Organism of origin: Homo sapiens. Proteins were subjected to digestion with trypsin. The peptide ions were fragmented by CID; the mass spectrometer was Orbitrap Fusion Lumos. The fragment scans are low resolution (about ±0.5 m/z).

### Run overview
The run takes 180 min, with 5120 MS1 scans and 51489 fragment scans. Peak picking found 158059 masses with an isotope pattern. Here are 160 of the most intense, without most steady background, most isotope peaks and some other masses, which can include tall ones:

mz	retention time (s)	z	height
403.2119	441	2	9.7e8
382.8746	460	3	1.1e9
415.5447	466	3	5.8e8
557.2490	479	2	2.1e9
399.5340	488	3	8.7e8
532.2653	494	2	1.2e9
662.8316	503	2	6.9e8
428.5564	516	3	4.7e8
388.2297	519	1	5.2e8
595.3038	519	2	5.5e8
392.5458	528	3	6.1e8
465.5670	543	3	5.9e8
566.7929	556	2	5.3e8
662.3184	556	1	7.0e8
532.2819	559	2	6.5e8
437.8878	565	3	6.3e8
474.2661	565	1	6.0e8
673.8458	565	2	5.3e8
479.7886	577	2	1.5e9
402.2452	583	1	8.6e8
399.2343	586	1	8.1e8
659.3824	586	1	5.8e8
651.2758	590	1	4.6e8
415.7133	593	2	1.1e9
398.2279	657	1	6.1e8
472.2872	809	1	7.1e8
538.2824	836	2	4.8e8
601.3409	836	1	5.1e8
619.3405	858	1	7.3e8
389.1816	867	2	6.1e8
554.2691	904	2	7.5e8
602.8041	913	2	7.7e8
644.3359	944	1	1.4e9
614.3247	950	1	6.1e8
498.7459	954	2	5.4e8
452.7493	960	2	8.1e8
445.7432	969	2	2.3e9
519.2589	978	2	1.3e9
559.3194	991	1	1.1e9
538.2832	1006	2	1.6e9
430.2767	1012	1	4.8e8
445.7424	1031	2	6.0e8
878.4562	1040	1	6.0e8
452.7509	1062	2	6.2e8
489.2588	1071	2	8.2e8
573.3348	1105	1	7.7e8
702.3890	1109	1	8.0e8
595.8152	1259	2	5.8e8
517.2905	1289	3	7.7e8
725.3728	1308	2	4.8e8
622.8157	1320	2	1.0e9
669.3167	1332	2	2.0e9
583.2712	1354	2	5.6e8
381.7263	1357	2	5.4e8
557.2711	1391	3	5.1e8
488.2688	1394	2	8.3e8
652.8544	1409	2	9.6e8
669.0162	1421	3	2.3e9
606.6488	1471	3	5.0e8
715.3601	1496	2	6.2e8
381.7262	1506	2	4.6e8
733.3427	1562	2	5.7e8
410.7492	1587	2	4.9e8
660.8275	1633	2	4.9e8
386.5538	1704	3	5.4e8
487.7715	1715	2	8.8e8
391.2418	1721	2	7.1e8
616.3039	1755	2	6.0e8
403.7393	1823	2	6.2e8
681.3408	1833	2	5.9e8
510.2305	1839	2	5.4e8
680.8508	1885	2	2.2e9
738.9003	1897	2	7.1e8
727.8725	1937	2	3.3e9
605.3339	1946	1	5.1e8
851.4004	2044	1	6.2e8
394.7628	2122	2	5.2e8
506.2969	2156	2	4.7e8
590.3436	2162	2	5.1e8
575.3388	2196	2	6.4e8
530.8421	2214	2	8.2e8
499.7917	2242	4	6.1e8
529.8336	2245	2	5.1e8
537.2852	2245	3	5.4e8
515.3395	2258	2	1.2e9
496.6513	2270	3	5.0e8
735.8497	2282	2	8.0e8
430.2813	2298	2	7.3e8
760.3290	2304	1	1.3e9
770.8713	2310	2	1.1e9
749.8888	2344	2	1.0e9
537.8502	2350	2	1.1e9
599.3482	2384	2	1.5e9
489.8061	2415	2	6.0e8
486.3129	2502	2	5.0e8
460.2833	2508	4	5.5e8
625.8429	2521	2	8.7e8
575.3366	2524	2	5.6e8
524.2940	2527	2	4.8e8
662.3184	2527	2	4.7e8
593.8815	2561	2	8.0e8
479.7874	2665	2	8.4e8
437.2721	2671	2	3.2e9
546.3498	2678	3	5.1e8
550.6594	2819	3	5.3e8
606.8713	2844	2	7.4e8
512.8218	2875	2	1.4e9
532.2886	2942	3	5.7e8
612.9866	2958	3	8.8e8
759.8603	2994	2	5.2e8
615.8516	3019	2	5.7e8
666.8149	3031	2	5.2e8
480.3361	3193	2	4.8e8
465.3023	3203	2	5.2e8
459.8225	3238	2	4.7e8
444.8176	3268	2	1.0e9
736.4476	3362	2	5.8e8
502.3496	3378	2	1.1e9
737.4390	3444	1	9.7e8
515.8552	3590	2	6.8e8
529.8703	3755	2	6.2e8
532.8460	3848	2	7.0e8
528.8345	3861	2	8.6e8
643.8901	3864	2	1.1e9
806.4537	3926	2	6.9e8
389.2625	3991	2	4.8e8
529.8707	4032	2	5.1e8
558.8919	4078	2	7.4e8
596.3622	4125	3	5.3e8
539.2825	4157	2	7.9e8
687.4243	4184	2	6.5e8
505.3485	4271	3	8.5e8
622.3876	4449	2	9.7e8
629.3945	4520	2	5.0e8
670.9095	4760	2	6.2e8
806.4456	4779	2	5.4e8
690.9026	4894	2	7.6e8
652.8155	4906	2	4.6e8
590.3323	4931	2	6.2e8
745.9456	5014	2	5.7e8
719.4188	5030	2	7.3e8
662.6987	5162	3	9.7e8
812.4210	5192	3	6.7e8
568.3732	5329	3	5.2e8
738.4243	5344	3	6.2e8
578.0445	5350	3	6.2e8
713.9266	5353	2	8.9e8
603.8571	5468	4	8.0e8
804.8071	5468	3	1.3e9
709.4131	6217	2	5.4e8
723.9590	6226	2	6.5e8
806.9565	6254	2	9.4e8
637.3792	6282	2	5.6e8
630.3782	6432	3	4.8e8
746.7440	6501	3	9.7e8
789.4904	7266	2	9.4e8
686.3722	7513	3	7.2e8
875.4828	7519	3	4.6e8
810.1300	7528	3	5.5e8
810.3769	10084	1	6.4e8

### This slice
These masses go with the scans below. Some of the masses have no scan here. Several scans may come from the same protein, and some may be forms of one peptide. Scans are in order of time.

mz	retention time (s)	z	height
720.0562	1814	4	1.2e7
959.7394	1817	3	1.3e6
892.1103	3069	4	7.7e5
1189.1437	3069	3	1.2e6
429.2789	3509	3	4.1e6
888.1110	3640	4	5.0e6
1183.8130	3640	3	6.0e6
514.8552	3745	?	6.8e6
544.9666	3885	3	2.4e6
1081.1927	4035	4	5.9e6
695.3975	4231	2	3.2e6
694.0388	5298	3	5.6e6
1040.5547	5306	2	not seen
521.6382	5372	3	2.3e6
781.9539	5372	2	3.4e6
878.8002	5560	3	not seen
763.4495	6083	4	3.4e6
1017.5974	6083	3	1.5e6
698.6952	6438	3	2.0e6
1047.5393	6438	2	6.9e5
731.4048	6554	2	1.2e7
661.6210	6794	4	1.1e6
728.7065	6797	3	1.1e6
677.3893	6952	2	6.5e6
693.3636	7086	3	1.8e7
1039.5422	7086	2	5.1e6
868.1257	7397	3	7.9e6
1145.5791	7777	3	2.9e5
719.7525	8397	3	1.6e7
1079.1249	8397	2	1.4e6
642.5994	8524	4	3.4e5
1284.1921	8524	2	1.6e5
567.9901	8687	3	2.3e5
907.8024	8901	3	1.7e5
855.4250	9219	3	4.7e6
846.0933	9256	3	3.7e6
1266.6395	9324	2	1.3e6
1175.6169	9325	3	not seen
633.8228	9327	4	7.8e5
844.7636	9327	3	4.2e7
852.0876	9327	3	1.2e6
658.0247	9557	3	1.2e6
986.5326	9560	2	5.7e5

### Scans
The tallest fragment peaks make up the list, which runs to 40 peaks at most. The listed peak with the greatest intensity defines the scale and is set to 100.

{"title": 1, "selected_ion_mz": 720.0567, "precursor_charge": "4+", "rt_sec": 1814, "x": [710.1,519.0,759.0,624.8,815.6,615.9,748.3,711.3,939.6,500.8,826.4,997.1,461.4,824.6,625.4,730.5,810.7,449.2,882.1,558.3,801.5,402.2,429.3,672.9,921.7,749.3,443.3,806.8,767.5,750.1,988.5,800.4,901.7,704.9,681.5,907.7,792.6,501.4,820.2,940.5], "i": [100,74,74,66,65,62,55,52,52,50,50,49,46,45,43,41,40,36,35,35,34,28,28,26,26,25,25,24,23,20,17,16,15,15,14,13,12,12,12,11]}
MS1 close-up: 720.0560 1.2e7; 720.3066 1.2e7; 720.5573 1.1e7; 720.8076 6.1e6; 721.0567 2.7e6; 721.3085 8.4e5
First choice: [+229.1629]-GDAC[+57.0215]DHDDDNDGIPDDK[+229.1629]DNC[+57.0215]R
Estimated probability: 99%
From: Thrombospondin-1 (THBS1, P07996)
Fragment assignments: y3 449.2 | y6++ 519.0 | y9++ 681.5 | y10++ 710.1 | y11++ 767.5 | y12++ 824.6 | y13++ 882.1 | y14++ 939.6 | y15++ 997.1 | y19+++ 826.4 | b2 402.2 | b5 748.3 | b6++ 443.3 | b7++ 500.8 | b8++ 558.3 | b9++ 615.9 | b10++ 672.9 | b11++ 730.5 | b12++ 759.0 | b13++ 815.6 | b18+++ 810.7 | b15++ or y5 921.7 | b5 M+1 749.3

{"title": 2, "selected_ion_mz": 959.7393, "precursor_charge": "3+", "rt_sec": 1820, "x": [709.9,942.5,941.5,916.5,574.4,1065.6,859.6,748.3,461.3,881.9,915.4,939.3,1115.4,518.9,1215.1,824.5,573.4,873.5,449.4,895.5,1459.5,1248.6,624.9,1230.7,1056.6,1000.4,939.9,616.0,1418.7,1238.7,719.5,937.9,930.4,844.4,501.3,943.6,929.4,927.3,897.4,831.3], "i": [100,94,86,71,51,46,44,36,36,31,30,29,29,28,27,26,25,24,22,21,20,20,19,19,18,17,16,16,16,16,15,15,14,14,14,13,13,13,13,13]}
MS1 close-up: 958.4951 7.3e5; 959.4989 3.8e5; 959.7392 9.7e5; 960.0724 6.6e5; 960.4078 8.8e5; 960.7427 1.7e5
Same neutral mass as scan 1, at another charge and at about the same time. Recurring here: that scan's b5, y6++, y10++, y12++, y13++ and y14++.
First choice: [+229.1629]-GDAC[+57.0215]DHDDDNDGIPDDK[+229.1629]DNC[+57.0215]R
Estimated probability: 99%
From: Thrombospondin-1 (THBS1, P07996)
Fragment assignments: y5++ 461.3 | y6++ 518.9 | y8 1248.6 | y8++ 624.9 | y10 1418.7 | y10++ 709.9 | y12++ 824.5 | y13++ 881.9 | y14++ 939.3 | y16++ 1065.6 | y19++ 1238.7 | b5 748.3 | b7 1000.4 | b8 1115.4 | b11 1459.5 | b18++ 1215.1 | y16-H2O++ 1056.6

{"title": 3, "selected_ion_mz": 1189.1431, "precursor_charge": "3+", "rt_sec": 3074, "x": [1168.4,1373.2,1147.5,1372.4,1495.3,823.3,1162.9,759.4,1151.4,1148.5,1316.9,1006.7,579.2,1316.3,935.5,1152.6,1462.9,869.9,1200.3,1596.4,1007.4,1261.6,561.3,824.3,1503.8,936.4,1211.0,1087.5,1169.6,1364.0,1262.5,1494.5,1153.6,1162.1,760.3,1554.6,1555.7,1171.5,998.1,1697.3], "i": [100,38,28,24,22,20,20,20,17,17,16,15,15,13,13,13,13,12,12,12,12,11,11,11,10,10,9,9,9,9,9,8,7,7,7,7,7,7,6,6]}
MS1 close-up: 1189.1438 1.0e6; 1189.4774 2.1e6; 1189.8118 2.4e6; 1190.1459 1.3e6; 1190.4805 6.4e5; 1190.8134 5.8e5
First choice: [+229.1629]-DTDM[+15.9949]DGVGDQC[+57.0215]DNC[+57.0215]PLEHNPDQLDSDSDR
Estimated probability: 90%
From: Thrombospondin-1 (THBS1, P07996)
Fragment assignments: y5 579.2 | y8 935.5 | y10 1147.5 | y11 1261.6 | y17++ 1006.7 | y24++ 1372.4 | b3 561.3 | b5 823.3 | b9 1151.4 | b12 1554.6 | b21++ 1316.3 | b5 M+1 824.3 | y8 M+1 936.4 | y10 M+1 1148.5 | b9 M+1 1152.6 | b12 M+1 1555.7

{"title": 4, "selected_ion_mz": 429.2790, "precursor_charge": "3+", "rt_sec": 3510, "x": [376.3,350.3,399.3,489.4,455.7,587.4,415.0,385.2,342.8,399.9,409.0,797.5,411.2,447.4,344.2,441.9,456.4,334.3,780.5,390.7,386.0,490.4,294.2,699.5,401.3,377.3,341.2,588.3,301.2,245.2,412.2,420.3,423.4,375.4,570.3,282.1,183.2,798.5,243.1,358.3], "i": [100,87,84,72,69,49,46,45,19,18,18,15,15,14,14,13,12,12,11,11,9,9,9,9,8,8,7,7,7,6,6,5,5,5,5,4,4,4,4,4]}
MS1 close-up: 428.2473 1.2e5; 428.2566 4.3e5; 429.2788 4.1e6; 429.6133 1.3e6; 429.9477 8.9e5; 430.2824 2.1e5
First choice: [+229.1629]-QQTIPLK[+229.1629]
Estimated probability: 55%
Other possibilities: [+229.1629]-QQTPILK[+229.1629] (prob. 35%)
From: HAUS augmin-like complex subunit 1 (HAUS1, Q96CS2), if the peptide is right
Fragment assignments for the first candidate: y1 376.3 | y2 489.4 | y2++ 245.2 | y4 699.5 | y4++ 350.3 | y5++ 401.3 | b3 587.4 | b5 797.5 | b5++ 399.3 | b6++ 455.7 | b3-NH3 570.3 | b5-NH3 780.5 | precursor-H2O+++ 423.4 | y1 M+1 377.3 | y2 M+1 490.4 | b3 M+1 588.3 | b5 M+1 798.5

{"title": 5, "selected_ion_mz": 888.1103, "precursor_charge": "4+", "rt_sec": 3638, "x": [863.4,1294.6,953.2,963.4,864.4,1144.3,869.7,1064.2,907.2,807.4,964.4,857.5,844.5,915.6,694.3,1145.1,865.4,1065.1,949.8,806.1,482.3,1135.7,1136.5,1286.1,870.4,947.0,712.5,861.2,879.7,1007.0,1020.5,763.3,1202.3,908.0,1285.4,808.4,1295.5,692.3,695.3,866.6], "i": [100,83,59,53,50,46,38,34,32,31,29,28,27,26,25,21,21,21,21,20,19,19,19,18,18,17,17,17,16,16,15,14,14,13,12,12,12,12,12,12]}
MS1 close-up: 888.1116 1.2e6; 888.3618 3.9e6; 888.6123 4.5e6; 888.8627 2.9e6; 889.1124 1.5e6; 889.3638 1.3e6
First choice: [+229.1629]-DTDMDGVGDQC[+57.0215]DNC[+57.0215]PLEHNPDQLDSDSDR
Estimated probability: 90%
From: Thrombospondin-1 (THBS1, P07996)
Fragment assignments: y6 694.3 | y15++ 869.7 | y16++ 949.8 | y18++ 1064.2 | y19++ 1144.3 | y19+++ 763.3 | y22+++ 863.4 | b4 692.3 | b7 963.4 | b8 1020.5 | b11++ 712.5 | b14++ 907.2 | b19++ 1202.3 | y7 or b5 807.4 | y6 M+1 695.3 | b7 M+1 964.4

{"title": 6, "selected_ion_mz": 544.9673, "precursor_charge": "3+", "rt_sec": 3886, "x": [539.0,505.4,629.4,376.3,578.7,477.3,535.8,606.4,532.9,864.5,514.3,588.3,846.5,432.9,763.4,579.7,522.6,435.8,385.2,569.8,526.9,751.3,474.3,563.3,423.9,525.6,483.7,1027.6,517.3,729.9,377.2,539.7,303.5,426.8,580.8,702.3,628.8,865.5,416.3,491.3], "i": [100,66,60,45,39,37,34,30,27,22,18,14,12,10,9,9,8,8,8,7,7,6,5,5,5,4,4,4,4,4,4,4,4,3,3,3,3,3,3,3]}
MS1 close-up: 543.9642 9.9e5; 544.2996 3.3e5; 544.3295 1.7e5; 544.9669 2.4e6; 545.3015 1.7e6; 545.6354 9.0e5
First choice: not identified

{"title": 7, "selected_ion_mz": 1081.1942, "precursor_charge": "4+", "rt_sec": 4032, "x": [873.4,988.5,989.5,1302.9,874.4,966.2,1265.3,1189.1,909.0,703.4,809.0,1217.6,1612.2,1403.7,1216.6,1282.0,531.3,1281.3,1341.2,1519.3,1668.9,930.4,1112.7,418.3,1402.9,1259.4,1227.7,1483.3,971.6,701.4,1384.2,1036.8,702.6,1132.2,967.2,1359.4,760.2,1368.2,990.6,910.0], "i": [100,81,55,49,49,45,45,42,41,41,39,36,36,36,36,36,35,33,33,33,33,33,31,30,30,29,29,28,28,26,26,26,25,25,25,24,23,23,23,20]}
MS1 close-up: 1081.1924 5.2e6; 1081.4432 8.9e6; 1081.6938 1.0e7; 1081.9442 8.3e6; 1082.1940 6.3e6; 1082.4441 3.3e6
First choice: [+229.1629]-C[+57.0215]DNC[+57.0215]PYNHNPDQADTDNNGEGDAC[+57.0215]AADIDGDGILNER
Estimated probability: 90%
From: Thrombospondin-1 (THBS1, P07996)
Fragment assignments: y3 418.3 | y4 531.3 | y6 701.4 | y8 873.4 | y9 988.5 | y11 1216.6 | y14++ 760.2 | b11++ 809.0 | b20++ 1281.3 | b23++ 1402.9 | y8 M+1 874.4 | y9 M+1 989.5

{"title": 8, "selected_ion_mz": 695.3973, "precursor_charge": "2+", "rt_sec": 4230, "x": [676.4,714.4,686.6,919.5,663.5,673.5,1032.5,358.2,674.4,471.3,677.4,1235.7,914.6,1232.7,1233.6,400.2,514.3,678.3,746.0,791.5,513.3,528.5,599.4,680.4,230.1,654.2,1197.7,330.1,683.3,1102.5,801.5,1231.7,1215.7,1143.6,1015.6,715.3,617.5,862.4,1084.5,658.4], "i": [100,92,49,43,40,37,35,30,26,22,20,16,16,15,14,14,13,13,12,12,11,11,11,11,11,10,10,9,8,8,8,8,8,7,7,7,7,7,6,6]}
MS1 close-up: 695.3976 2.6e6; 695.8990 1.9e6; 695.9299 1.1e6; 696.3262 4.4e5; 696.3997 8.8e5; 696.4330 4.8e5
First choice: [+229.1629]-QLGADSLTSLR
Estimated probability: 99%
From: Transcription factor BTF3 (BTF3, P20290) (or a close relative)
Fragment assignments: y6 676.4 | y7 791.5 | y8 862.4 | y9 919.5 | y10 1032.5 | b1 358.2 | b2 471.3 | b3 528.5 | b4 599.4 | b5 714.4 | b6 801.5 | b7 914.6 | b9 1102.5 | b10 1215.7 | y6-H2O 658.4 | b9-H2O 1084.5 | b10-H2O 1197.7 | precursor-H2O++ 686.6 | y6 M+1 677.4 | b5 M+1 715.3

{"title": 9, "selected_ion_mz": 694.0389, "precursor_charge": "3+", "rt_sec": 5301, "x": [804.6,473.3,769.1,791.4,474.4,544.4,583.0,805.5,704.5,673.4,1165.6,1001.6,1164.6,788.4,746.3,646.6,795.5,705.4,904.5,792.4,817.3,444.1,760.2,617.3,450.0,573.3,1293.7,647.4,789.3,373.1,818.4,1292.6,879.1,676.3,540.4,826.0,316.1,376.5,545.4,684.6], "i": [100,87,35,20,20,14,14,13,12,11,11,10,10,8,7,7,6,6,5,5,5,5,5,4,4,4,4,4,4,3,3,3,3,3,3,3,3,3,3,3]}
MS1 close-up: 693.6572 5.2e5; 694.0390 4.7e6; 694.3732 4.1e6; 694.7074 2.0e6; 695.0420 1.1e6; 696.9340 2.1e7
First choice: [+229.1629]-TEIMSPLYQDEAPK[+229.1629]
Estimated probability: 99%
From: pre-rRNA 2'-O-ribose RNA methyltransferase FTSJ3 (FTSJ3, Q8IY81)
Fragment assignments: y2 473.3 | y3 544.4 | y4 673.4 | y5 788.4 | y7++ 540.4 | b3 573.3 | b5 791.4 | b7 1001.6 | b8 1164.6 | b8++ 583.0 | b9 1292.6 | b10++ 704.5 | b11++ 769.1 | b12++ 804.6 | b12-H2O++ 795.5 | y2 M+1 474.4 | y5 M+1 789.3 | b5 M+1 792.4

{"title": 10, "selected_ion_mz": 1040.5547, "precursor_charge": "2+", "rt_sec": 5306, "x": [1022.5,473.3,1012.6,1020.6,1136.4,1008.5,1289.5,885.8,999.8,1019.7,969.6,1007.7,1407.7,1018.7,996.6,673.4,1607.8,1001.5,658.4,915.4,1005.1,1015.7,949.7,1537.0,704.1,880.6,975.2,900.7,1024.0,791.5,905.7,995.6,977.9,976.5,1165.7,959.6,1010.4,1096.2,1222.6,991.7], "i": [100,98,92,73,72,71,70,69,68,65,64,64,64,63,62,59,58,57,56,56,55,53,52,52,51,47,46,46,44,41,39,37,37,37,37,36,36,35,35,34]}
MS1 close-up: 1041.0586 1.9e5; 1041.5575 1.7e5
The same neutral mass as scan 9, in a different charge state and at about the same time. Shared peaks include scan 9's b5, b7, y2 and y4.
First choice: [+229.1629]-TEIMSPLYQDEAPK[+229.1629]
Estimated probability: 90%
From: pre-rRNA 2'-O-ribose RNA methyltransferase FTSJ3 (FTSJ3, Q8IY81)
Fragment assignments: y2 473.3 | y4 673.4 | y9 1289.5 | b5 791.5 | b7 1001.5 | b10 1407.7 | b12 1607.8

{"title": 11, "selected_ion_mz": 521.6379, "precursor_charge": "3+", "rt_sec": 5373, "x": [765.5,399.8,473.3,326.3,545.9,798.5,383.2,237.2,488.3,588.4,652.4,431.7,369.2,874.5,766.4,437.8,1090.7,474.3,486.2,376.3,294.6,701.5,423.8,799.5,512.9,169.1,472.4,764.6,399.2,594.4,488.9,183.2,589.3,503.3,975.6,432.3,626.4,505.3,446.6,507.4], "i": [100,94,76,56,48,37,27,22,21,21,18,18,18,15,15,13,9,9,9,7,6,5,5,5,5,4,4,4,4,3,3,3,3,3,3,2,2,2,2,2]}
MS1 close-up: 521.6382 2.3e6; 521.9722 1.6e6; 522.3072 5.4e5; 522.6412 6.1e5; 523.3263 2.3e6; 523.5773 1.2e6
First choice: [+229.1629]-FQM[+15.9949]IPLDPK[+229.1629]
Estimated probability: 99%
From: Thrombospondin-1 (THBS1, P07996)
Fragment assignments: y1 376.3 | y2 473.3 | y2++ 237.2 | y3 588.4 | y3++ 294.6 | y4 701.5 | y5 798.5 | y5++ 399.8 | b2 505.3 | b3 652.4 | b4 765.5 | b4++ 383.2 | b5++ 431.7 | b6 975.6 | b7 1090.7 | b7++ 545.9 | b6++ or b2-NH3 488.3 | y2 M+1 474.3 | y3 M+1 589.3 | b4 M+1 766.4 | y5 M+1 799.5

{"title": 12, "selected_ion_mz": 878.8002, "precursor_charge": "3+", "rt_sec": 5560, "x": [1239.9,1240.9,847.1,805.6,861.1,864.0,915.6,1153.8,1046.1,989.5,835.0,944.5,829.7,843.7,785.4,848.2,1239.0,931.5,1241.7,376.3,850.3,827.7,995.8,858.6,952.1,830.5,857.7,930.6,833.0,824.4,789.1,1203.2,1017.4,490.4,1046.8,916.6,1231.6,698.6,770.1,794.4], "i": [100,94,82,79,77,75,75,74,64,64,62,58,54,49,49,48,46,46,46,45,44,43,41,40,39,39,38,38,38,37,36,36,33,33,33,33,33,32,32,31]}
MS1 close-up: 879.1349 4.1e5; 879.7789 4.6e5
First choice: [+229.1629]-VSELFGGC[+57.0215]C[+57.0215]RPGGGPAVGGTLK[+229.1629]
Estimated probability: 45%
Other possibilities: [+229.1629]-C[+57.0215]IEC[+57.0215]GK[+229.1629]AFGRFSC[+57.0215]LNK[+229.1629] (prob. 5%)
From: GTP-binding protein 2 (GTPBP2, Q9BX10), if the peptide is right
Fragment assignments for the first candidate: y1 376.3 | y12 1239.9 | y15++ 858.6 | y17++ 915.6 | y18++ 989.5 | y21++ 1153.8 | b5 805.6 | y13++ or b10++ 698.6 | y12 M+1 1240.9

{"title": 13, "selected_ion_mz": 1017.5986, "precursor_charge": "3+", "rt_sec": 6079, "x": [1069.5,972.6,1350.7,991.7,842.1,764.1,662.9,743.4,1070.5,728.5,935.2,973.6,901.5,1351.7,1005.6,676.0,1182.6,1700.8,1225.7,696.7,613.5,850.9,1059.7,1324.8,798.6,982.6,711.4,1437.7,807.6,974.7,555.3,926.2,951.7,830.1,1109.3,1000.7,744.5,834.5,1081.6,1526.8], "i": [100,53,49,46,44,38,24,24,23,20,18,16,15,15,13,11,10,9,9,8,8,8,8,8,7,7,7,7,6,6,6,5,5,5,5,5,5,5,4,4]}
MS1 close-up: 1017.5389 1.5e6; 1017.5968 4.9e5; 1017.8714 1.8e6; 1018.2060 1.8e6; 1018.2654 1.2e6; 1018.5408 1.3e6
First choice: [+229.1629]-LK[+229.1629]PPANIAQPVATAATDVSNGTVK[+229.1629]
Estimated probability: 90%
From: Protein strawberry notch homolog 1 (SBNO1, A3KN83)
Fragment assignments: y6 834.5 | b12++ 830.1 | b15++ 951.7 | b17++ 1059.7 | b18++ 1109.3 | b9++ or y12++ 696.7

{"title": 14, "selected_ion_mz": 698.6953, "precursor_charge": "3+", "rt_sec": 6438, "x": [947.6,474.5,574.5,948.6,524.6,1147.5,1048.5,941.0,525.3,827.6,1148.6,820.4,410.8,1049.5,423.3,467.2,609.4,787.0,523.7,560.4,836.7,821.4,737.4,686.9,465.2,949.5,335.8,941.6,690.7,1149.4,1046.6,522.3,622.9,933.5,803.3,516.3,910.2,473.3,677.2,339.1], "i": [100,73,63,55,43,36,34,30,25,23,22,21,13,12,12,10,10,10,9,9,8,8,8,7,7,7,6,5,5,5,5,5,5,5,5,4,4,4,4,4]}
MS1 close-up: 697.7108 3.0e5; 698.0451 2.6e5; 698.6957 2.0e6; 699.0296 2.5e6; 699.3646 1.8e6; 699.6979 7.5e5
First choice: [+229.1629]-M[+15.9949]ENAELDVPIQSVFTR
Estimated probability: 99%
From: Thrombospondin-1 (THBS1, P07996)
Fragment assignments: y3 423.3 | y4 522.3 | y5 609.4 | y6 737.4 | y8 947.6 | y8++ 474.5 | y9 1046.6 | y9++ 523.7 | b5 820.4 | b5++ 410.8 | b6 933.5 | b6++ 467.2 | b7 1048.5 | b8 1147.5 | b8++ 574.5 | b9++ 622.9 | b12++ 787.0 | b13++ 836.7 | b14++ 910.2 | y8-H2O++ 465.2 | b5-NH3 803.3 | b13-H2O++ 827.6 | b5 M+1 821.4 | y8 M+1 948.6 | b7 M+1 1049.5 | b8 M+1 1148.6

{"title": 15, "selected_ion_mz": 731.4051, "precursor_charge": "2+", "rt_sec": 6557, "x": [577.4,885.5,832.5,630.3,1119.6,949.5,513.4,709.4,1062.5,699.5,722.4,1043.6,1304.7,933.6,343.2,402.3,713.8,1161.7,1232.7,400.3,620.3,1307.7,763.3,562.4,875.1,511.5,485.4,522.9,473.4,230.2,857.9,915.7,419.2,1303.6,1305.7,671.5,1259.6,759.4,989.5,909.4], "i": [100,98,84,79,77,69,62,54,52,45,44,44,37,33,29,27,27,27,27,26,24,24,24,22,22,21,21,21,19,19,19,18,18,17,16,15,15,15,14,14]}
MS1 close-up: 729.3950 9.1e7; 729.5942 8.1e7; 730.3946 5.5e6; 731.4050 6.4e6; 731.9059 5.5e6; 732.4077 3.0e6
First choice: [+229.1629]-LGIWGEGTPFR
Estimated probability: 99%
From: Protein strawberry notch homolog 1 (SBNO1, A3KN83) (or a close relative)
Fragment assignments: y3 419.2 | y5 577.4 | y7 763.3 | y8 949.5 | y9 1062.5 | y10 1119.6 | b1 343.2 | b2 400.3 | b3 513.4 | b4 699.5 | b6 885.5 | b8 1043.6 | y3-NH3 402.3 | y9-H2O++ 522.9 | a3 485.4 | a4 671.5 | precursor-H2O++ 722.4

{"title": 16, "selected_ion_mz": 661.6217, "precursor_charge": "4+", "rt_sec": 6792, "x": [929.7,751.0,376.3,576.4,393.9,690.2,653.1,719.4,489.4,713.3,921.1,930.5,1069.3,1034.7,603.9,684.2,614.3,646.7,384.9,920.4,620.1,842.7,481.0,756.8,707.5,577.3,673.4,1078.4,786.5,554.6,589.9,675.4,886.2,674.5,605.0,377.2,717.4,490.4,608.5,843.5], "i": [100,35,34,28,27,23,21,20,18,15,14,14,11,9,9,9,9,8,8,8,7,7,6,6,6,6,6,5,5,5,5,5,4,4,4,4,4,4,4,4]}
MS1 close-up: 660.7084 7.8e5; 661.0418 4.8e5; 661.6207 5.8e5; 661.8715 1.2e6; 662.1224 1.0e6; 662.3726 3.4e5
First choice: [+229.1629]-FIQENVFVAANHNGSPLSIK[+229.1629]
Estimated probability: 99%
From: Uridine 5'-monophosphate synthase (UMPS, P11172)
Fragment assignments: y1 376.3 | y2 489.4 | y3 576.4 | y5 786.5 | y5++ 393.9 | y11++ 684.2 | y14++ 842.7 | b8++ 603.9 | b14++ 886.2 | b15++ 929.7 | b17++ 1034.7 | y12++ or a4 719.4 | b18-H2O++ or y18-NH3++ 1069.3 | y3 M+1 577.3

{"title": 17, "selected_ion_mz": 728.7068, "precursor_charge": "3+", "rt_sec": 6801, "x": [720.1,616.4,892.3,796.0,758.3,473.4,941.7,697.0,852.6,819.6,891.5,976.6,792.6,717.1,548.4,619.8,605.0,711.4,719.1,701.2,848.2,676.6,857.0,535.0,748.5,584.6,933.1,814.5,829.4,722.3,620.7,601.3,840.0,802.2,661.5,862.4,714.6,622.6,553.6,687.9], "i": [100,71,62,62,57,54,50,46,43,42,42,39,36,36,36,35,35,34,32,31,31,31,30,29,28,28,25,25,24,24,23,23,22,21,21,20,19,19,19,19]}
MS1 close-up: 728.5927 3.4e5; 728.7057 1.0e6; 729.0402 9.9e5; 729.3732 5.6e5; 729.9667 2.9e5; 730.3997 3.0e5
First choice: [+229.1629]-LM[+15.9949]NDFSAALNNFQAVQR
Estimated probability: 99%
From: Syntaxin-12 (STX12, Q86Y82)
Fragment assignments: y4 473.4 | y5 601.3 | y6 748.5 | y7 862.4 | y8 976.6 | y11++ 616.4 | y15++ 848.2 | b8++ 548.4 | b9++ 605.0 | b11++ 719.1 | b12++ 792.6 | b14++ 892.3 | b15++ 941.7

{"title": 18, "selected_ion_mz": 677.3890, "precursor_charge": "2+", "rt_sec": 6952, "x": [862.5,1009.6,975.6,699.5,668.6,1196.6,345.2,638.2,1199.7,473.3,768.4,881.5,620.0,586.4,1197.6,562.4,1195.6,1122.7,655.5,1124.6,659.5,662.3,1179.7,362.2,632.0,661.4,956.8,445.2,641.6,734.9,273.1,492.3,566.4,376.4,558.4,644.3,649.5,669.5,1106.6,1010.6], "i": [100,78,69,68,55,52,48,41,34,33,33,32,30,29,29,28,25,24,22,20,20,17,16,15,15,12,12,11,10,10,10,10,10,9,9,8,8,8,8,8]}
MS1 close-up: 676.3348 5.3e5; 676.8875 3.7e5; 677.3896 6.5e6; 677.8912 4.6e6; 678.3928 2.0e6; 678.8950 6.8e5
First choice: [+229.1629]-DQILYLFGR
Estimated probability: 99%
From: Testis-expressed protein 2 (TEX2, Q8IWB9)
Fragment assignments: y4 492.3 | y5 655.5 | y6 768.4 | y7 881.5 | y8 1009.6 | b1 345.2 | b2 473.3 | b3 586.4 | b4 699.5 | b5 862.5 | b6 975.6 | b7 1122.7 | b8 1179.7 | y3-NH3 362.2 | a2 445.2 | a3 558.4 | precursor-H2O++ 668.6 | y8 M+1 1010.6

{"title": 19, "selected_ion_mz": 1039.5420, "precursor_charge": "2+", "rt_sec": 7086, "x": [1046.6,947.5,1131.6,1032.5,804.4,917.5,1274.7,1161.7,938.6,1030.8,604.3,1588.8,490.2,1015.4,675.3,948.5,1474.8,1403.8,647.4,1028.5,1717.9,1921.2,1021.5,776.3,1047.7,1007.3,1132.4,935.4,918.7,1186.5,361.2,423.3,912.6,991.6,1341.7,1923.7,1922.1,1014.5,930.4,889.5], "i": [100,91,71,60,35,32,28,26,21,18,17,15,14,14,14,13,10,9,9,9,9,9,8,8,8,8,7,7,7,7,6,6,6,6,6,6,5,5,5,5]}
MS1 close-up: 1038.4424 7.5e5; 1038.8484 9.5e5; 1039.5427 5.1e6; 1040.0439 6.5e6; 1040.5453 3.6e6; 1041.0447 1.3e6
Against scan 14, the neutral mass is about 15.99 Da lighter. Shared peaks include scan 14's y3, y8 and y9. Moved by the same mass: scan 14's b5 to 804.4, b6 to 917.5, b7 to 1032.5, b8 to 1131.6.
First choice: [+229.1629]-MENAELDVPIQSVFTR
Estimated probability: 99%
From: Thrombospondin-1 (THBS1, P07996)
Fragment assignments: y3 423.3 | y8 947.5 | y9 1046.6 | y10 1161.7 | y11 1274.7 | y12 1403.8 | y13 1474.8 | y14 1588.8 | y15 1717.9 | b1 361.2 | b2 490.2 | b3 604.3 | b4 675.3 | b5 804.4 | b6 917.5 | b7 1032.5 | b8 1131.6 | b10 1341.7 | y8-NH3 930.4 | y9-H2O 1028.5 | b7-H2O 1014.5 | b7-NH3 1015.4 | a4 647.4 | a5 776.3 | a6 889.5 | precursor-H2O++ 1030.8 | y8 M+1 948.5 | y9 M+1 1047.7

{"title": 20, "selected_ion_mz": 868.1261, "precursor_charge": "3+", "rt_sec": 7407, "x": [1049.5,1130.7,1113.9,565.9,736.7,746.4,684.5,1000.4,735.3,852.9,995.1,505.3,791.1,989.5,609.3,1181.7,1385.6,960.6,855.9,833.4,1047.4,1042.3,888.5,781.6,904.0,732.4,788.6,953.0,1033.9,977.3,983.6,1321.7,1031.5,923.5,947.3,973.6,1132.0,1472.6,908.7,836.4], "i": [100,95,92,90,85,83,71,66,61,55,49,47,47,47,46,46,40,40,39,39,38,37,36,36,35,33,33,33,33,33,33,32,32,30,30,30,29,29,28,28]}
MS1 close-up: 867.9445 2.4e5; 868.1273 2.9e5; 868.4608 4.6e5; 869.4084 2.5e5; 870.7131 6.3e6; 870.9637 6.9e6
First choice: [+229.1629]-ILGDPEEESWSPSLTNLEK[+229.1629]
Estimated probability: 90%
From: Chromobox protein homolog 8 (CBX8, Q9HC52)
Fragment assignments: y2 505.3 | y4 732.4 | y5 833.4 | y9++ 609.3 | y11++ 746.4 | b7 983.6 | b10 1385.6 | b11 1472.6 | b17++ 1049.5 | b18++ 1113.9 | b6-H2O 836.4 | b10-H2O++ 684.5 | y8 or y18++ 1130.7

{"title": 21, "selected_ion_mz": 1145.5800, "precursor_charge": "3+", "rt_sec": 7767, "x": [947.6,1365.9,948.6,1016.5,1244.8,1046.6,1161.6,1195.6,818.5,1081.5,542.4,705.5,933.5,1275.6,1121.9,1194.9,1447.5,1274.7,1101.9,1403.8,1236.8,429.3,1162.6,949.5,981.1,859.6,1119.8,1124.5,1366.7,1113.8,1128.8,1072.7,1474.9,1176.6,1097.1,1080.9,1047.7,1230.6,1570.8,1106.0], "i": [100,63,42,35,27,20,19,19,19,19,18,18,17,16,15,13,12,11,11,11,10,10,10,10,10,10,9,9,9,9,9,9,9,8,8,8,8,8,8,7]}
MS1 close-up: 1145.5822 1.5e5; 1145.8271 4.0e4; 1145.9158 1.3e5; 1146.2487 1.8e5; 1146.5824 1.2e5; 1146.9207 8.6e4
Relative to scan 14, this peptide measures about 1340.65 Da heavier. The peaks in common include scan 14's y8 and y9. Moved by the same mass, divided by the ion's charge: that scan's b5++ to 1081.5 (b14++ here), b8++ to 1244.8 (b17++ here).
First choice: [+229.1629]-AQLYIDC[+47.9847]EK[+229.1629]M[+15.9949]ENAELDVPIQSVFTR
Estimated probability: 85%
From: Thrombospondin-1 (THBS1, P07996)
Fragment assignments: y8 947.6 | y9 1046.6 | y10 1161.6 | y11 1274.7 | y12 1403.8 | y13 1474.9 | y18++ 1176.6 | y21++ 1365.9 | y22++ 1447.5 | b2 429.3 | b3 542.4 | b4 705.5 | b5 818.5 | b6 933.5 | b9 1570.8 | b12++ 981.1 | b13++ 1016.5 | b14++ 1081.5 | b16++ 1194.9 | b17++ 1244.8 | b15-H2O++ 1128.8 | y15++ or b10++ 859.6 | y8 M+1 948.6 | y9 M+1 1047.7 | y10 M+1 1162.6

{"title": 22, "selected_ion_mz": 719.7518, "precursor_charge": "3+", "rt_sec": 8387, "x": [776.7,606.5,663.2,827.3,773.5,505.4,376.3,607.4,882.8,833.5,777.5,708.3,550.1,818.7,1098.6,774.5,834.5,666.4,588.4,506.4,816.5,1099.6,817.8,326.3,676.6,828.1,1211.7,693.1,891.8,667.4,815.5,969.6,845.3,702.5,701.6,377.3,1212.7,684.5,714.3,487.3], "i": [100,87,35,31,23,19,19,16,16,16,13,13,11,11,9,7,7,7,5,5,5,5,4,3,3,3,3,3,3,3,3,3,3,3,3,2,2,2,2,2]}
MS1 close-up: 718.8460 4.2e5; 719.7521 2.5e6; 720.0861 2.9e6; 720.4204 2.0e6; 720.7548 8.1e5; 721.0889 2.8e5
First choice: [+229.1629]-SELDVPVEILNITEK[+229.1629]
Estimated probability: 99%
From: Protein strawberry notch homolog 1 (SBNO1, A3KN83)
Fragment assignments: y1 376.3 | y2 505.4 | y5 833.5 | y10++ 693.1 | b5 773.5 | b7 969.6 | b8 1098.6 | b8++ 550.1 | b9 1211.7 | b10++ 663.2 | b12++ 776.7 | b13++ 827.3 | y2-H2O 487.3 | y3-H2O 588.4 | y4-NH3 702.5 | y5-H2O 815.5 | y5-NH3 816.5 | b14-H2O++ 882.8 | y3 or b9++ 606.5 | y1 M+1 377.3 | y2 M+1 506.4 | b5 M+1 774.5 | y5 M+1 834.5 | b8 M+1 1099.6 | b9 M+1 1212.7

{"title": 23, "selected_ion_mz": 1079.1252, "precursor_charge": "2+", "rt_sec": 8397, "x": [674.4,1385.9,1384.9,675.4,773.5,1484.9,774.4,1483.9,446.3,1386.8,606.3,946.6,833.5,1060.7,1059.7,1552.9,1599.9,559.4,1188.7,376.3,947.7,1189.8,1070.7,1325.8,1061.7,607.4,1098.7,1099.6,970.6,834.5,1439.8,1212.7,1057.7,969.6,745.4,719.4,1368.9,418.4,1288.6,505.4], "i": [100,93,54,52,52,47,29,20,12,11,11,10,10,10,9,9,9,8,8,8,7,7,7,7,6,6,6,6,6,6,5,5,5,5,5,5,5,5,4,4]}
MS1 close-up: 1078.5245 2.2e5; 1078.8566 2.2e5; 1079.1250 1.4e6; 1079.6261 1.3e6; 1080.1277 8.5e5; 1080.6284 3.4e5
The same neutral mass as scan 22, in a different charge state and at about the same time. The peaks in common include scan 22's b5, b7, b8, y1, y2 and y5.
First choice: [+229.1629]-SELDVPVEILNITEK[+229.1629]
Estimated probability: 99%
From: Protein strawberry notch homolog 1 (SBNO1, A3KN83)
Fragment assignments: y1 376.3 | y2 505.4 | y3 606.3 | y4 719.4 | y5 833.5 | y6 946.6 | y7 1059.7 | y8 1188.7 | y10 1384.9 | y11 1483.9 | b2 446.3 | b3 559.4 | b4 674.4 | b5 773.5 | b7 969.6 | b8 1098.7 | a2 418.4 | a5 745.4 | b4 M+1 675.4 | b5 M+1 774.4 | y5 M+1 834.5 | y6 M+1 947.7 | y8 M+1 1189.8

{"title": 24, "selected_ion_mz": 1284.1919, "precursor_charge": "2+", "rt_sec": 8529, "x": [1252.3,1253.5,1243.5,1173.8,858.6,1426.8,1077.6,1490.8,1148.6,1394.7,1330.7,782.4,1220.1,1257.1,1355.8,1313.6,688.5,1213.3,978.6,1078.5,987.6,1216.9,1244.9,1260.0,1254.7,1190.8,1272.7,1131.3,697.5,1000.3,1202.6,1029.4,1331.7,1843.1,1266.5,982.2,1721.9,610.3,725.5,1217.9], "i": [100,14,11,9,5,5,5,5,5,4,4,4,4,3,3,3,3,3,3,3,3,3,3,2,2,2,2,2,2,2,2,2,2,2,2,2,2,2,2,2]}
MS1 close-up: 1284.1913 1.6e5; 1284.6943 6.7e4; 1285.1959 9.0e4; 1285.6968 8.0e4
First choice: [+229.1629]-YMNSGPVVAM[+15.9949]VWEGLNVVK[+229.1629]
Estimated probability: 99%
From: Isoform 3 of Nucleoside diphosphate kinase B (NME2, P22392-2) (or a close relative)
Fragment assignments: y4 688.5 | y6 858.6 | y7 987.6 | y8 1173.8 | y9 1272.7 | y11 1490.8 | b5 782.4 | b7 978.6 | b8 1077.6 | b9 1148.6 | b11 1394.7 | a3 610.3 | a4 697.5 | b8 M+1 1078.5

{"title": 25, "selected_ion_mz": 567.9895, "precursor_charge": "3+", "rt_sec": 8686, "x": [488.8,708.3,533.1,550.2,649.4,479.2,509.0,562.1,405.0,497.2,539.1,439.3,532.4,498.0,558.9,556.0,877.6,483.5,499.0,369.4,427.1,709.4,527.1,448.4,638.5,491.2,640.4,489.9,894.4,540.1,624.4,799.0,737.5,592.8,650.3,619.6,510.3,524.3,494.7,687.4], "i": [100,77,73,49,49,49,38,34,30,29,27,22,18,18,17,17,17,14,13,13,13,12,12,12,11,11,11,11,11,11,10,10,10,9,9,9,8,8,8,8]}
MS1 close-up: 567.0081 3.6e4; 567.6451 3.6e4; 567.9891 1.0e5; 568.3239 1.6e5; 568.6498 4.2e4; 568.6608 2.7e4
First choice: [+229.1629]-LLPALASVPALPSDS with a sodium ion in place of a proton (+21.982 Da); the site is not settled
Estimated probability: 40%
From: Aminoacylase-1 (ACY1, Q03154), if the peptide is right
Fragment assignments: y4 427.1 | y7 708.3 | y9 894.4 | b4 624.4 | b5 737.5 | b7++ 448.4 | b11++ 638.5 | b12++ 687.4 | b14++ 799.0 | b8-H2O++ 488.8 | precursor-H2O+++ 562.1 | y7 M+1 709.4

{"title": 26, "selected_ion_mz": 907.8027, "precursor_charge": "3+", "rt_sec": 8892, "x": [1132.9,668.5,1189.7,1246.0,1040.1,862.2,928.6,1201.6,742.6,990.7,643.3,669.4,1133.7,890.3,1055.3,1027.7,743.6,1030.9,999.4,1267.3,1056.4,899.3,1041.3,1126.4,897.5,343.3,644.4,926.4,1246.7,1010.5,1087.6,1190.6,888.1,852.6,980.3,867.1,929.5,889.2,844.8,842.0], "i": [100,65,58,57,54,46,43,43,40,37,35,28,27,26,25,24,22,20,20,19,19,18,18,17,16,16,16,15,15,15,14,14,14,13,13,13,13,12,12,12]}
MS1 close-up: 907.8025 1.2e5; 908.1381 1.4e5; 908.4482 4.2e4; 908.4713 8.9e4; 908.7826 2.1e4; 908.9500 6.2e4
First choice: [+229.1629]-LPEVPPSEEEEQEAWVNALLGR
Estimated probability: 90%
From: Testis-expressed protein 2 (TEX2, Q8IWB9)
Fragment assignments: y6 643.3 | y7 742.6 | y8 928.6 | y9 999.4 | y18++ 1027.7 | b1 343.3 | b4 668.5 | b13++ 862.2 | b14++ 897.5 | b15++ 990.7 | b16++ 1040.1 | b18++ 1132.9 | b20++ 1246.0 | b16-H2O++ 1030.9 | y6 M+1 644.4 | b4 M+1 669.4 | y7 M+1 743.6 | y8 M+1 929.5

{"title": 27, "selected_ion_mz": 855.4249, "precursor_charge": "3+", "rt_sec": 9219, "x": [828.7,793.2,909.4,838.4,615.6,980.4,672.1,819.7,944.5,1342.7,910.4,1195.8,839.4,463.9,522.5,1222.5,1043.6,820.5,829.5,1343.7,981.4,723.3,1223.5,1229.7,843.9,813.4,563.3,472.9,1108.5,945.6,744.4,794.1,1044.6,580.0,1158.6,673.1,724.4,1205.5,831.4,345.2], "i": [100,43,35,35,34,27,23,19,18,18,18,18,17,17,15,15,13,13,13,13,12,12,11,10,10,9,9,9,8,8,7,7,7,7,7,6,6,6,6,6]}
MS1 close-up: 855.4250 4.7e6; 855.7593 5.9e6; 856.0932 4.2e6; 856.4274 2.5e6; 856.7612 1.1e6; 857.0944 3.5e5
First choice: [+229.1629]-ESLNASIVDAINQAADC[+57.0215]W[+31.9898]GIR
Estimated probability: 90%
From: Stomatin-like protein 2, mitochondrial (STOML2, Q9UJZ1)
Fragment assignments: y3 345.2 | y4 563.3 | y5 723.3 | y6 838.4 | y7 909.4 | y8 980.4 | y9 1108.5 | y10 1222.5 | b5 744.4 | b6 831.4 | b7 944.5 | b7++ 472.9 | b8 1043.6 | b8++ 522.5 | b9 1158.6 | b9++ 580.0 | b10 1229.7 | b10++ 615.6 | b11 1342.7 | b11++ 672.1 | b13++ 793.2 | b14++ 828.7 | b20++ 1195.8 | y10-NH3 1205.5 | b6-H2O 813.4 | b14-H2O++ 819.7 | y5 M+1 724.4 | y6 M+1 839.4 | y7 M+1 910.4 | b7 M+1 945.6 | y8 M+1 981.4 | b8 M+1 1044.6 | y10 M+1 1223.5 | b11 M+1 1343.7

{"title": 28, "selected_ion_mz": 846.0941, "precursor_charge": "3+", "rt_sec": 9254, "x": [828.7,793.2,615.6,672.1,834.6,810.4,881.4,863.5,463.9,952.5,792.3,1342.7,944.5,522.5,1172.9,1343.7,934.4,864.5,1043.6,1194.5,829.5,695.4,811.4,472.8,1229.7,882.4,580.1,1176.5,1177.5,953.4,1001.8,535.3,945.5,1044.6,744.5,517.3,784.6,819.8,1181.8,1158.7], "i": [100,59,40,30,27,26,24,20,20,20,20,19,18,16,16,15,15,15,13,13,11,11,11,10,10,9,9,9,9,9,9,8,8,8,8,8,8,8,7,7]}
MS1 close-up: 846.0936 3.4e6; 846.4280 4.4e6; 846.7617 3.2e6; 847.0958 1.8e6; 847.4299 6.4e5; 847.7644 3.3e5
Against scan 27, the neutral mass is about 27.99 Da lighter. The peaks in common include scan 27's b8++, b9, b10, b10++, b11, b11++, b13++ and b14++. Shifted by that mass, divided by the ion's charge: that scan's b20++ to 1181.8, y4 to 535.3, y5 to 695.4, y6 to 810.4, y7 to 881.4.
First choice: [+229.1629]-ESLNASIVDAINQAADC[+57.0215]W[+3.9949]GIR
Estimated probability: 85%
From: Stomatin-like protein 2, mitochondrial (STOML2, Q9UJZ1)
Fragment assignments: y4 535.3 | y5 695.4 | y6 810.4 | y7 881.4 | y8 952.5 | y10 1194.5 | b5 744.5 | b7 944.5 | b7++ 472.8 | b8 1043.6 | b8++ 522.5 | b9 1158.7 | b10 1229.7 | b10++ 615.6 | b11 1342.7 | b11++ 672.1 | b13++ 793.2 | b14++ 828.7 | b17++ 1001.8 | b20++ 1181.8 | y4-H2O 517.3 | y8-H2O 934.4 | y10-H2O 1176.5 | y6 M+1 811.4 | y7 M+1 882.4 | b7 M+1 945.5 | y8 M+1 953.4 | b8 M+1 1044.6 | b11 M+1 1343.7

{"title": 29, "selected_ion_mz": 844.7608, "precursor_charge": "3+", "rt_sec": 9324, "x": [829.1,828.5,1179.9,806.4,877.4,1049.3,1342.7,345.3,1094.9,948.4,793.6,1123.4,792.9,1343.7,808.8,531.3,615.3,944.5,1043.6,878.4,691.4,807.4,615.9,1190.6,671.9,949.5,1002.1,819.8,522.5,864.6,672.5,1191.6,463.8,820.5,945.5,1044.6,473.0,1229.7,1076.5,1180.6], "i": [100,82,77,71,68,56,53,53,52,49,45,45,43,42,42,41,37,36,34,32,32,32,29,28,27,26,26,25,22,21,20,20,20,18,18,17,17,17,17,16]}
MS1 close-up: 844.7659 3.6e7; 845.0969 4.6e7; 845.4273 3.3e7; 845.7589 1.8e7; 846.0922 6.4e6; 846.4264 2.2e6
Relative to scan 28, this peptide measures about 4.00 Da lighter. Shared peaks include that scan's b8, b8++, b10, b10++, b11, b11++, b13++ and b14++. Moved by the same mass, divided by the ion's charge: that scan's b20++ to 1179.9, y4 to 531.3, y5 to 691.4, y6 to 806.4, y7 to 877.4.
First choice: [+229.1629]-ESLNASIVDAINQAADC[+57.0215]WGIR
Estimated probability: 99%
From: Stomatin-like protein 2, mitochondrial (STOML2, Q9UJZ1)
Fragment assignments: y3 345.3 | y4 531.3 | y5 691.4 | y6 806.4 | y7 877.4 | y8 948.4 | y9 1076.5 | y10 1190.6 | b7 944.5 | b7++ 473.0 | b8 1043.6 | b8++ 522.5 | b10 1229.7 | b10++ 615.3 | b11 1342.7 | b11++ 671.9 | b13++ 792.9 | b14++ 828.5 | b18++ 1094.9 | b19++ 1123.4 | b20++ 1179.9 | y6 M+1 807.4 | y7 M+1 878.4 | b7 M+1 945.5 | y8 M+1 949.5 | b8 M+1 1044.6 | y10 M+1 1191.6 | b11 M+1 1343.7

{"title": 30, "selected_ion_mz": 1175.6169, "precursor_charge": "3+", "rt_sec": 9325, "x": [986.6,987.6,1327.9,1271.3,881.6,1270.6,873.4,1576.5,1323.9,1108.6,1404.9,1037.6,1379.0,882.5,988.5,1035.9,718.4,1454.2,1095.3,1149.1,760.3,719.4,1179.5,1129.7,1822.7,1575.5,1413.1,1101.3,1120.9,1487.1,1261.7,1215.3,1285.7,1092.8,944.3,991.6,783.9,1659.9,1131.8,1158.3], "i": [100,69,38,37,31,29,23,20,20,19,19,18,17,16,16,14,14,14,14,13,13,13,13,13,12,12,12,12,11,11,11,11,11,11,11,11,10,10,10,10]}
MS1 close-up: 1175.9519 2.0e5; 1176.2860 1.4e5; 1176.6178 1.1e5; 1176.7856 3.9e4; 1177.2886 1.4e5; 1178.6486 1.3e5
First choice: [+229.1629]-DSNTILLPSNPGDVTSMVAQAM[+15.9949]GVYGALTK[+229.1629]
Estimated probability: 50%
Other possibilities: [+229.1629]-DSNTILLPSNPGDVTSM[+15.9949]VAQAMGVYGALTK[+229.1629] (prob. 10%)
From: Stomatin-like protein 2, mitochondrial (STOML2, Q9UJZ1), if the peptide is right
Fragment assignments for the first candidate: y5 718.4 | y6 881.6 | y8 1037.6 | y20++ 1120.9 | y23++ 1270.6 | b5 760.3 | b6 873.4 | b18++ 1035.9 | b29++ 1575.5 | y6 M+1 882.5

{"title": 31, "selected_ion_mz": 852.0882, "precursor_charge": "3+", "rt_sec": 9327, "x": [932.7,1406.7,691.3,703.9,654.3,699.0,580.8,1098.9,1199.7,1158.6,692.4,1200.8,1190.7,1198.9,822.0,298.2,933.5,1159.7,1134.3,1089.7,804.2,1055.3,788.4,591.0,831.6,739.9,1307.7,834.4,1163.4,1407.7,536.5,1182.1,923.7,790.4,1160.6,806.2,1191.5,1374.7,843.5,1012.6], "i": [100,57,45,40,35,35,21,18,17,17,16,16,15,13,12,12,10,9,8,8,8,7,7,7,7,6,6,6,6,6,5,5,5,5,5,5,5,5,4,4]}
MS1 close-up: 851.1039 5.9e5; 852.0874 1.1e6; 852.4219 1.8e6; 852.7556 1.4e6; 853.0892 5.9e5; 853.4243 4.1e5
First choice: [+229.1629]-ESLNASIVDAINQAADC[+57.0215]WGIR and a sodium ion in place of a proton (+21.982 Da), position not fixed by the fragments
Estimated probability: 40%
From: Stomatin-like protein 2, mitochondrial (STOML2, Q9UJZ1), if the peptide is right
Fragment assignments: y5 691.3 | y12 1374.7 | y19++ 1055.3 | y20++ 1098.9 | b6 831.6 | b9++ 591.0 | b12++ 739.9 | b13++ 804.2 | b16++ 932.7 | b17++ 1012.6 | b19++ 1134.3 | y6-H2O 788.4 | y20-H2O++ 1089.7 | b16-H2O++ 923.7 | y10 or b20++ 1190.7 | y5 M+1 692.4

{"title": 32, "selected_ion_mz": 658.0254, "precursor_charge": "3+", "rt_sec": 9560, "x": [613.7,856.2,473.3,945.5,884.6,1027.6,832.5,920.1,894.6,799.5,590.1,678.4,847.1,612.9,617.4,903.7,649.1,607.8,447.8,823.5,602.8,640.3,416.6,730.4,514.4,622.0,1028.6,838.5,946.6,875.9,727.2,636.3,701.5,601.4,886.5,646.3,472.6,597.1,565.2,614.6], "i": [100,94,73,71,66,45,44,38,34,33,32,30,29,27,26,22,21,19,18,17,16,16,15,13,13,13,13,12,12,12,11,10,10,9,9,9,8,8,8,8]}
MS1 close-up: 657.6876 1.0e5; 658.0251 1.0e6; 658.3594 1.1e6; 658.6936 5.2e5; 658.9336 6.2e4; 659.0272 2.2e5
First choice: [+229.1629]-QLTEMLPSILNQLGAD
Estimated probability: 90%
From: Transcription factor BTF3 (BTF3, P20290)
Fragment assignments: y6 617.4 | y7 730.4 | y10 1027.6 | b4 701.5 | b5 832.5 | b6 945.5 | b6++ 473.3 | b9++ 622.0 | b10++ 678.4 | b12++ 799.5 | b13++ 856.2 | b14++ 884.6 | b15++ 920.1 | b9-H2O++ 612.9 | b13-H2O++ 847.1 | b6 M+1 946.6 | y10 M+1 1028.6

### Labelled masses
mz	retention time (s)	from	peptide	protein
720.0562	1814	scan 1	[+229.1629]-GDAC[+57.0215]DHDDDNDGIPDDK[+229.1629]DNC[+57.0215]R	THBS1
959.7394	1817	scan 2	[+229.1629]-GDAC[+57.0215]DHDDDNDGIPDDK[+229.1629]DNC[+57.0215]R	THBS1
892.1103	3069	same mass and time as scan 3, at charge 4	[+229.1629]-DTDM[+15.9949]DGVGDQC[+57.0215]DNC[+57.0215]PLEHNPDQLDSDSDR	THBS1
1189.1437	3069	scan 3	[+229.1629]-DTDM[+15.9949]DGVGDQC[+57.0215]DNC[+57.0215]PLEHNPDQLDSDSDR	THBS1
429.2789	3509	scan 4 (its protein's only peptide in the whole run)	[+229.1629]-QQTIPLK[+229.1629] (uncertain)	HAUS1, if the peptide is right (rests on one peptide)
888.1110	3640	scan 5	[+229.1629]-DTDMDGVGDQC[+57.0215]DNC[+57.0215]PLEHNPDQLDSDSDR	THBS1
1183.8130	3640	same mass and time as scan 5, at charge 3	[+229.1629]-DTDMDGVGDQC[+57.0215]DNC[+57.0215]PLEHNPDQLDSDSDR	THBS1
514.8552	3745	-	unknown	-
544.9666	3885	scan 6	unknown	-
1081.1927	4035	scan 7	[+229.1629]-C[+57.0215]DNC[+57.0215]PYNHNPDQADTDNNGEGDAC[+57.0215]AADIDGDGILNER	THBS1
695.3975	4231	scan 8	[+229.1629]-QLGADSLTSLR	BTF3 (or a close relative)
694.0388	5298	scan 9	[+229.1629]-TEIMSPLYQDEAPK[+229.1629]	FTSJ3
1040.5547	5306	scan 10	[+229.1629]-TEIMSPLYQDEAPK[+229.1629]	FTSJ3
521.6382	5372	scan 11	[+229.1629]-FQM[+15.9949]IPLDPK[+229.1629]	THBS1
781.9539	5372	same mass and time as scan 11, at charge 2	[+229.1629]-FQM[+15.9949]IPLDPK[+229.1629]	THBS1
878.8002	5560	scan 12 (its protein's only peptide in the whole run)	[+229.1629]-VSELFGGC[+57.0215]C[+57.0215]RPGGGPAVGGTLK[+229.1629] (only a guess)	GTPBP2, if the peptide is right (rests on one peptide)
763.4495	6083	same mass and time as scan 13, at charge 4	[+229.1629]-LK[+229.1629]PPANIAQPVATAATDVSNGTVK[+229.1629]	SBNO1
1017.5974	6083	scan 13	[+229.1629]-LK[+229.1629]PPANIAQPVATAATDVSNGTVK[+229.1629]	SBNO1
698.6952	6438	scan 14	[+229.1629]-M[+15.9949]ENAELDVPIQSVFTR	THBS1
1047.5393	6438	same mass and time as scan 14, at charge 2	[+229.1629]-M[+15.9949]ENAELDVPIQSVFTR	THBS1
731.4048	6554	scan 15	[+229.1629]-LGIWGEGTPFR	SBNO1 (or a close relative)
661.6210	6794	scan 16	[+229.1629]-FIQENVFVAANHNGSPLSIK[+229.1629]	UMPS
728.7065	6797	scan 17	[+229.1629]-LM[+15.9949]NDFSAALNNFQAVQR	STX12
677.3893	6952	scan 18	[+229.1629]-DQILYLFGR	TEX2
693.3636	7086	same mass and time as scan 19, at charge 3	[+229.1629]-MENAELDVPIQSVFTR	THBS1
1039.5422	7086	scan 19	[+229.1629]-MENAELDVPIQSVFTR	THBS1
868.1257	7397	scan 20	[+229.1629]-ILGDPEEESWSPSLTNLEK[+229.1629]	CBX8
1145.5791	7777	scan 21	[+229.1629]-AQLYIDC[+47.9847]EK[+229.1629]M[+15.9949]ENAELDVPIQSVFTR	THBS1
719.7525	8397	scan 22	[+229.1629]-SELDVPVEILNITEK[+229.1629]	SBNO1
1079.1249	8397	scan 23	[+229.1629]-SELDVPVEILNITEK[+229.1629]	SBNO1
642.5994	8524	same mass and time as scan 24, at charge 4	[+229.1629]-YMNSGPVVAM[+15.9949]VWEGLNVVK[+229.1629]	NME2 (or a close relative)
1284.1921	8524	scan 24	[+229.1629]-YMNSGPVVAM[+15.9949]VWEGLNVVK[+229.1629]	NME2 (or a close relative)
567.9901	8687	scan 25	[+229.1629]-LLPALASVPALPSDS and a sodium ion in place of a proton (+21.982 Da), position not fixed by the fragments (only a guess)	ACY1, if the peptide is right
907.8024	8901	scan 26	[+229.1629]-LPEVPPSEEEEQEAWVNALLGR	TEX2
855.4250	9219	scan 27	[+229.1629]-ESLNASIVDAINQAADC[+57.0215]W[+31.9898]GIR	STOML2
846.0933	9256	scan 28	[+229.1629]-ESLNASIVDAINQAADC[+57.0215]W[+3.9949]GIR	STOML2
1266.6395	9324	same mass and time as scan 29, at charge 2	[+229.1629]-ESLNASIVDAINQAADC[+57.0215]WGIR	STOML2
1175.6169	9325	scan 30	[+229.1629]-DSNTILLPSNPGDVTSMVAQAM[+15.9949]GVYGALTK[+229.1629] (uncertain)	STOML2, if the peptide is right
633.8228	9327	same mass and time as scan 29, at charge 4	[+229.1629]-ESLNASIVDAINQAADC[+57.0215]WGIR	STOML2
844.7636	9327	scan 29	[+229.1629]-ESLNASIVDAINQAADC[+57.0215]WGIR	STOML2
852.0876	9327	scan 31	[+229.1629]-ESLNASIVDAINQAADC[+57.0215]WGIR with a sodium ion in place of a proton (+21.982 Da); the site is not settled (only a guess)	STOML2, if the peptide is right
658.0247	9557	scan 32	[+229.1629]-QLTEMLPSILNQLGAD	BTF3
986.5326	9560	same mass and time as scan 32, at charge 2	[+229.1629]-QLTEMLPSILNQLGAD	BTF3

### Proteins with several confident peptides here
- Scans 1, 2, 3, 5, 7, 11, 14, 19 and 21: 6 peptides of Thrombospondin-1 (THBS1, P07996). These scans cover residues 165-189, 774-810, 823-851, 891-911 and 960-968 of its 1170 residues.
- Scans 8 and 32: 2 peptides of Transcription factor BTF3 (BTF3, P20290). These scans cover residues 142-163 of its 206 residues. 1 of the peptides could also come from a close relative.
- Scans 13, 15, 22 and 23: 3 peptides of Protein strawberry notch homolog 1 (SBNO1, A3KN83). These scans cover residues 169-192, 491-501 and 911-925 of its 1393 residues. 1 of the peptides could also come from a close relative.
- Scans 18 and 26: 2 peptides of Testis-expressed protein 2 (TEX2, Q8IWB9). These scans cover residues 684-692 and 809-830 of its 1127 residues.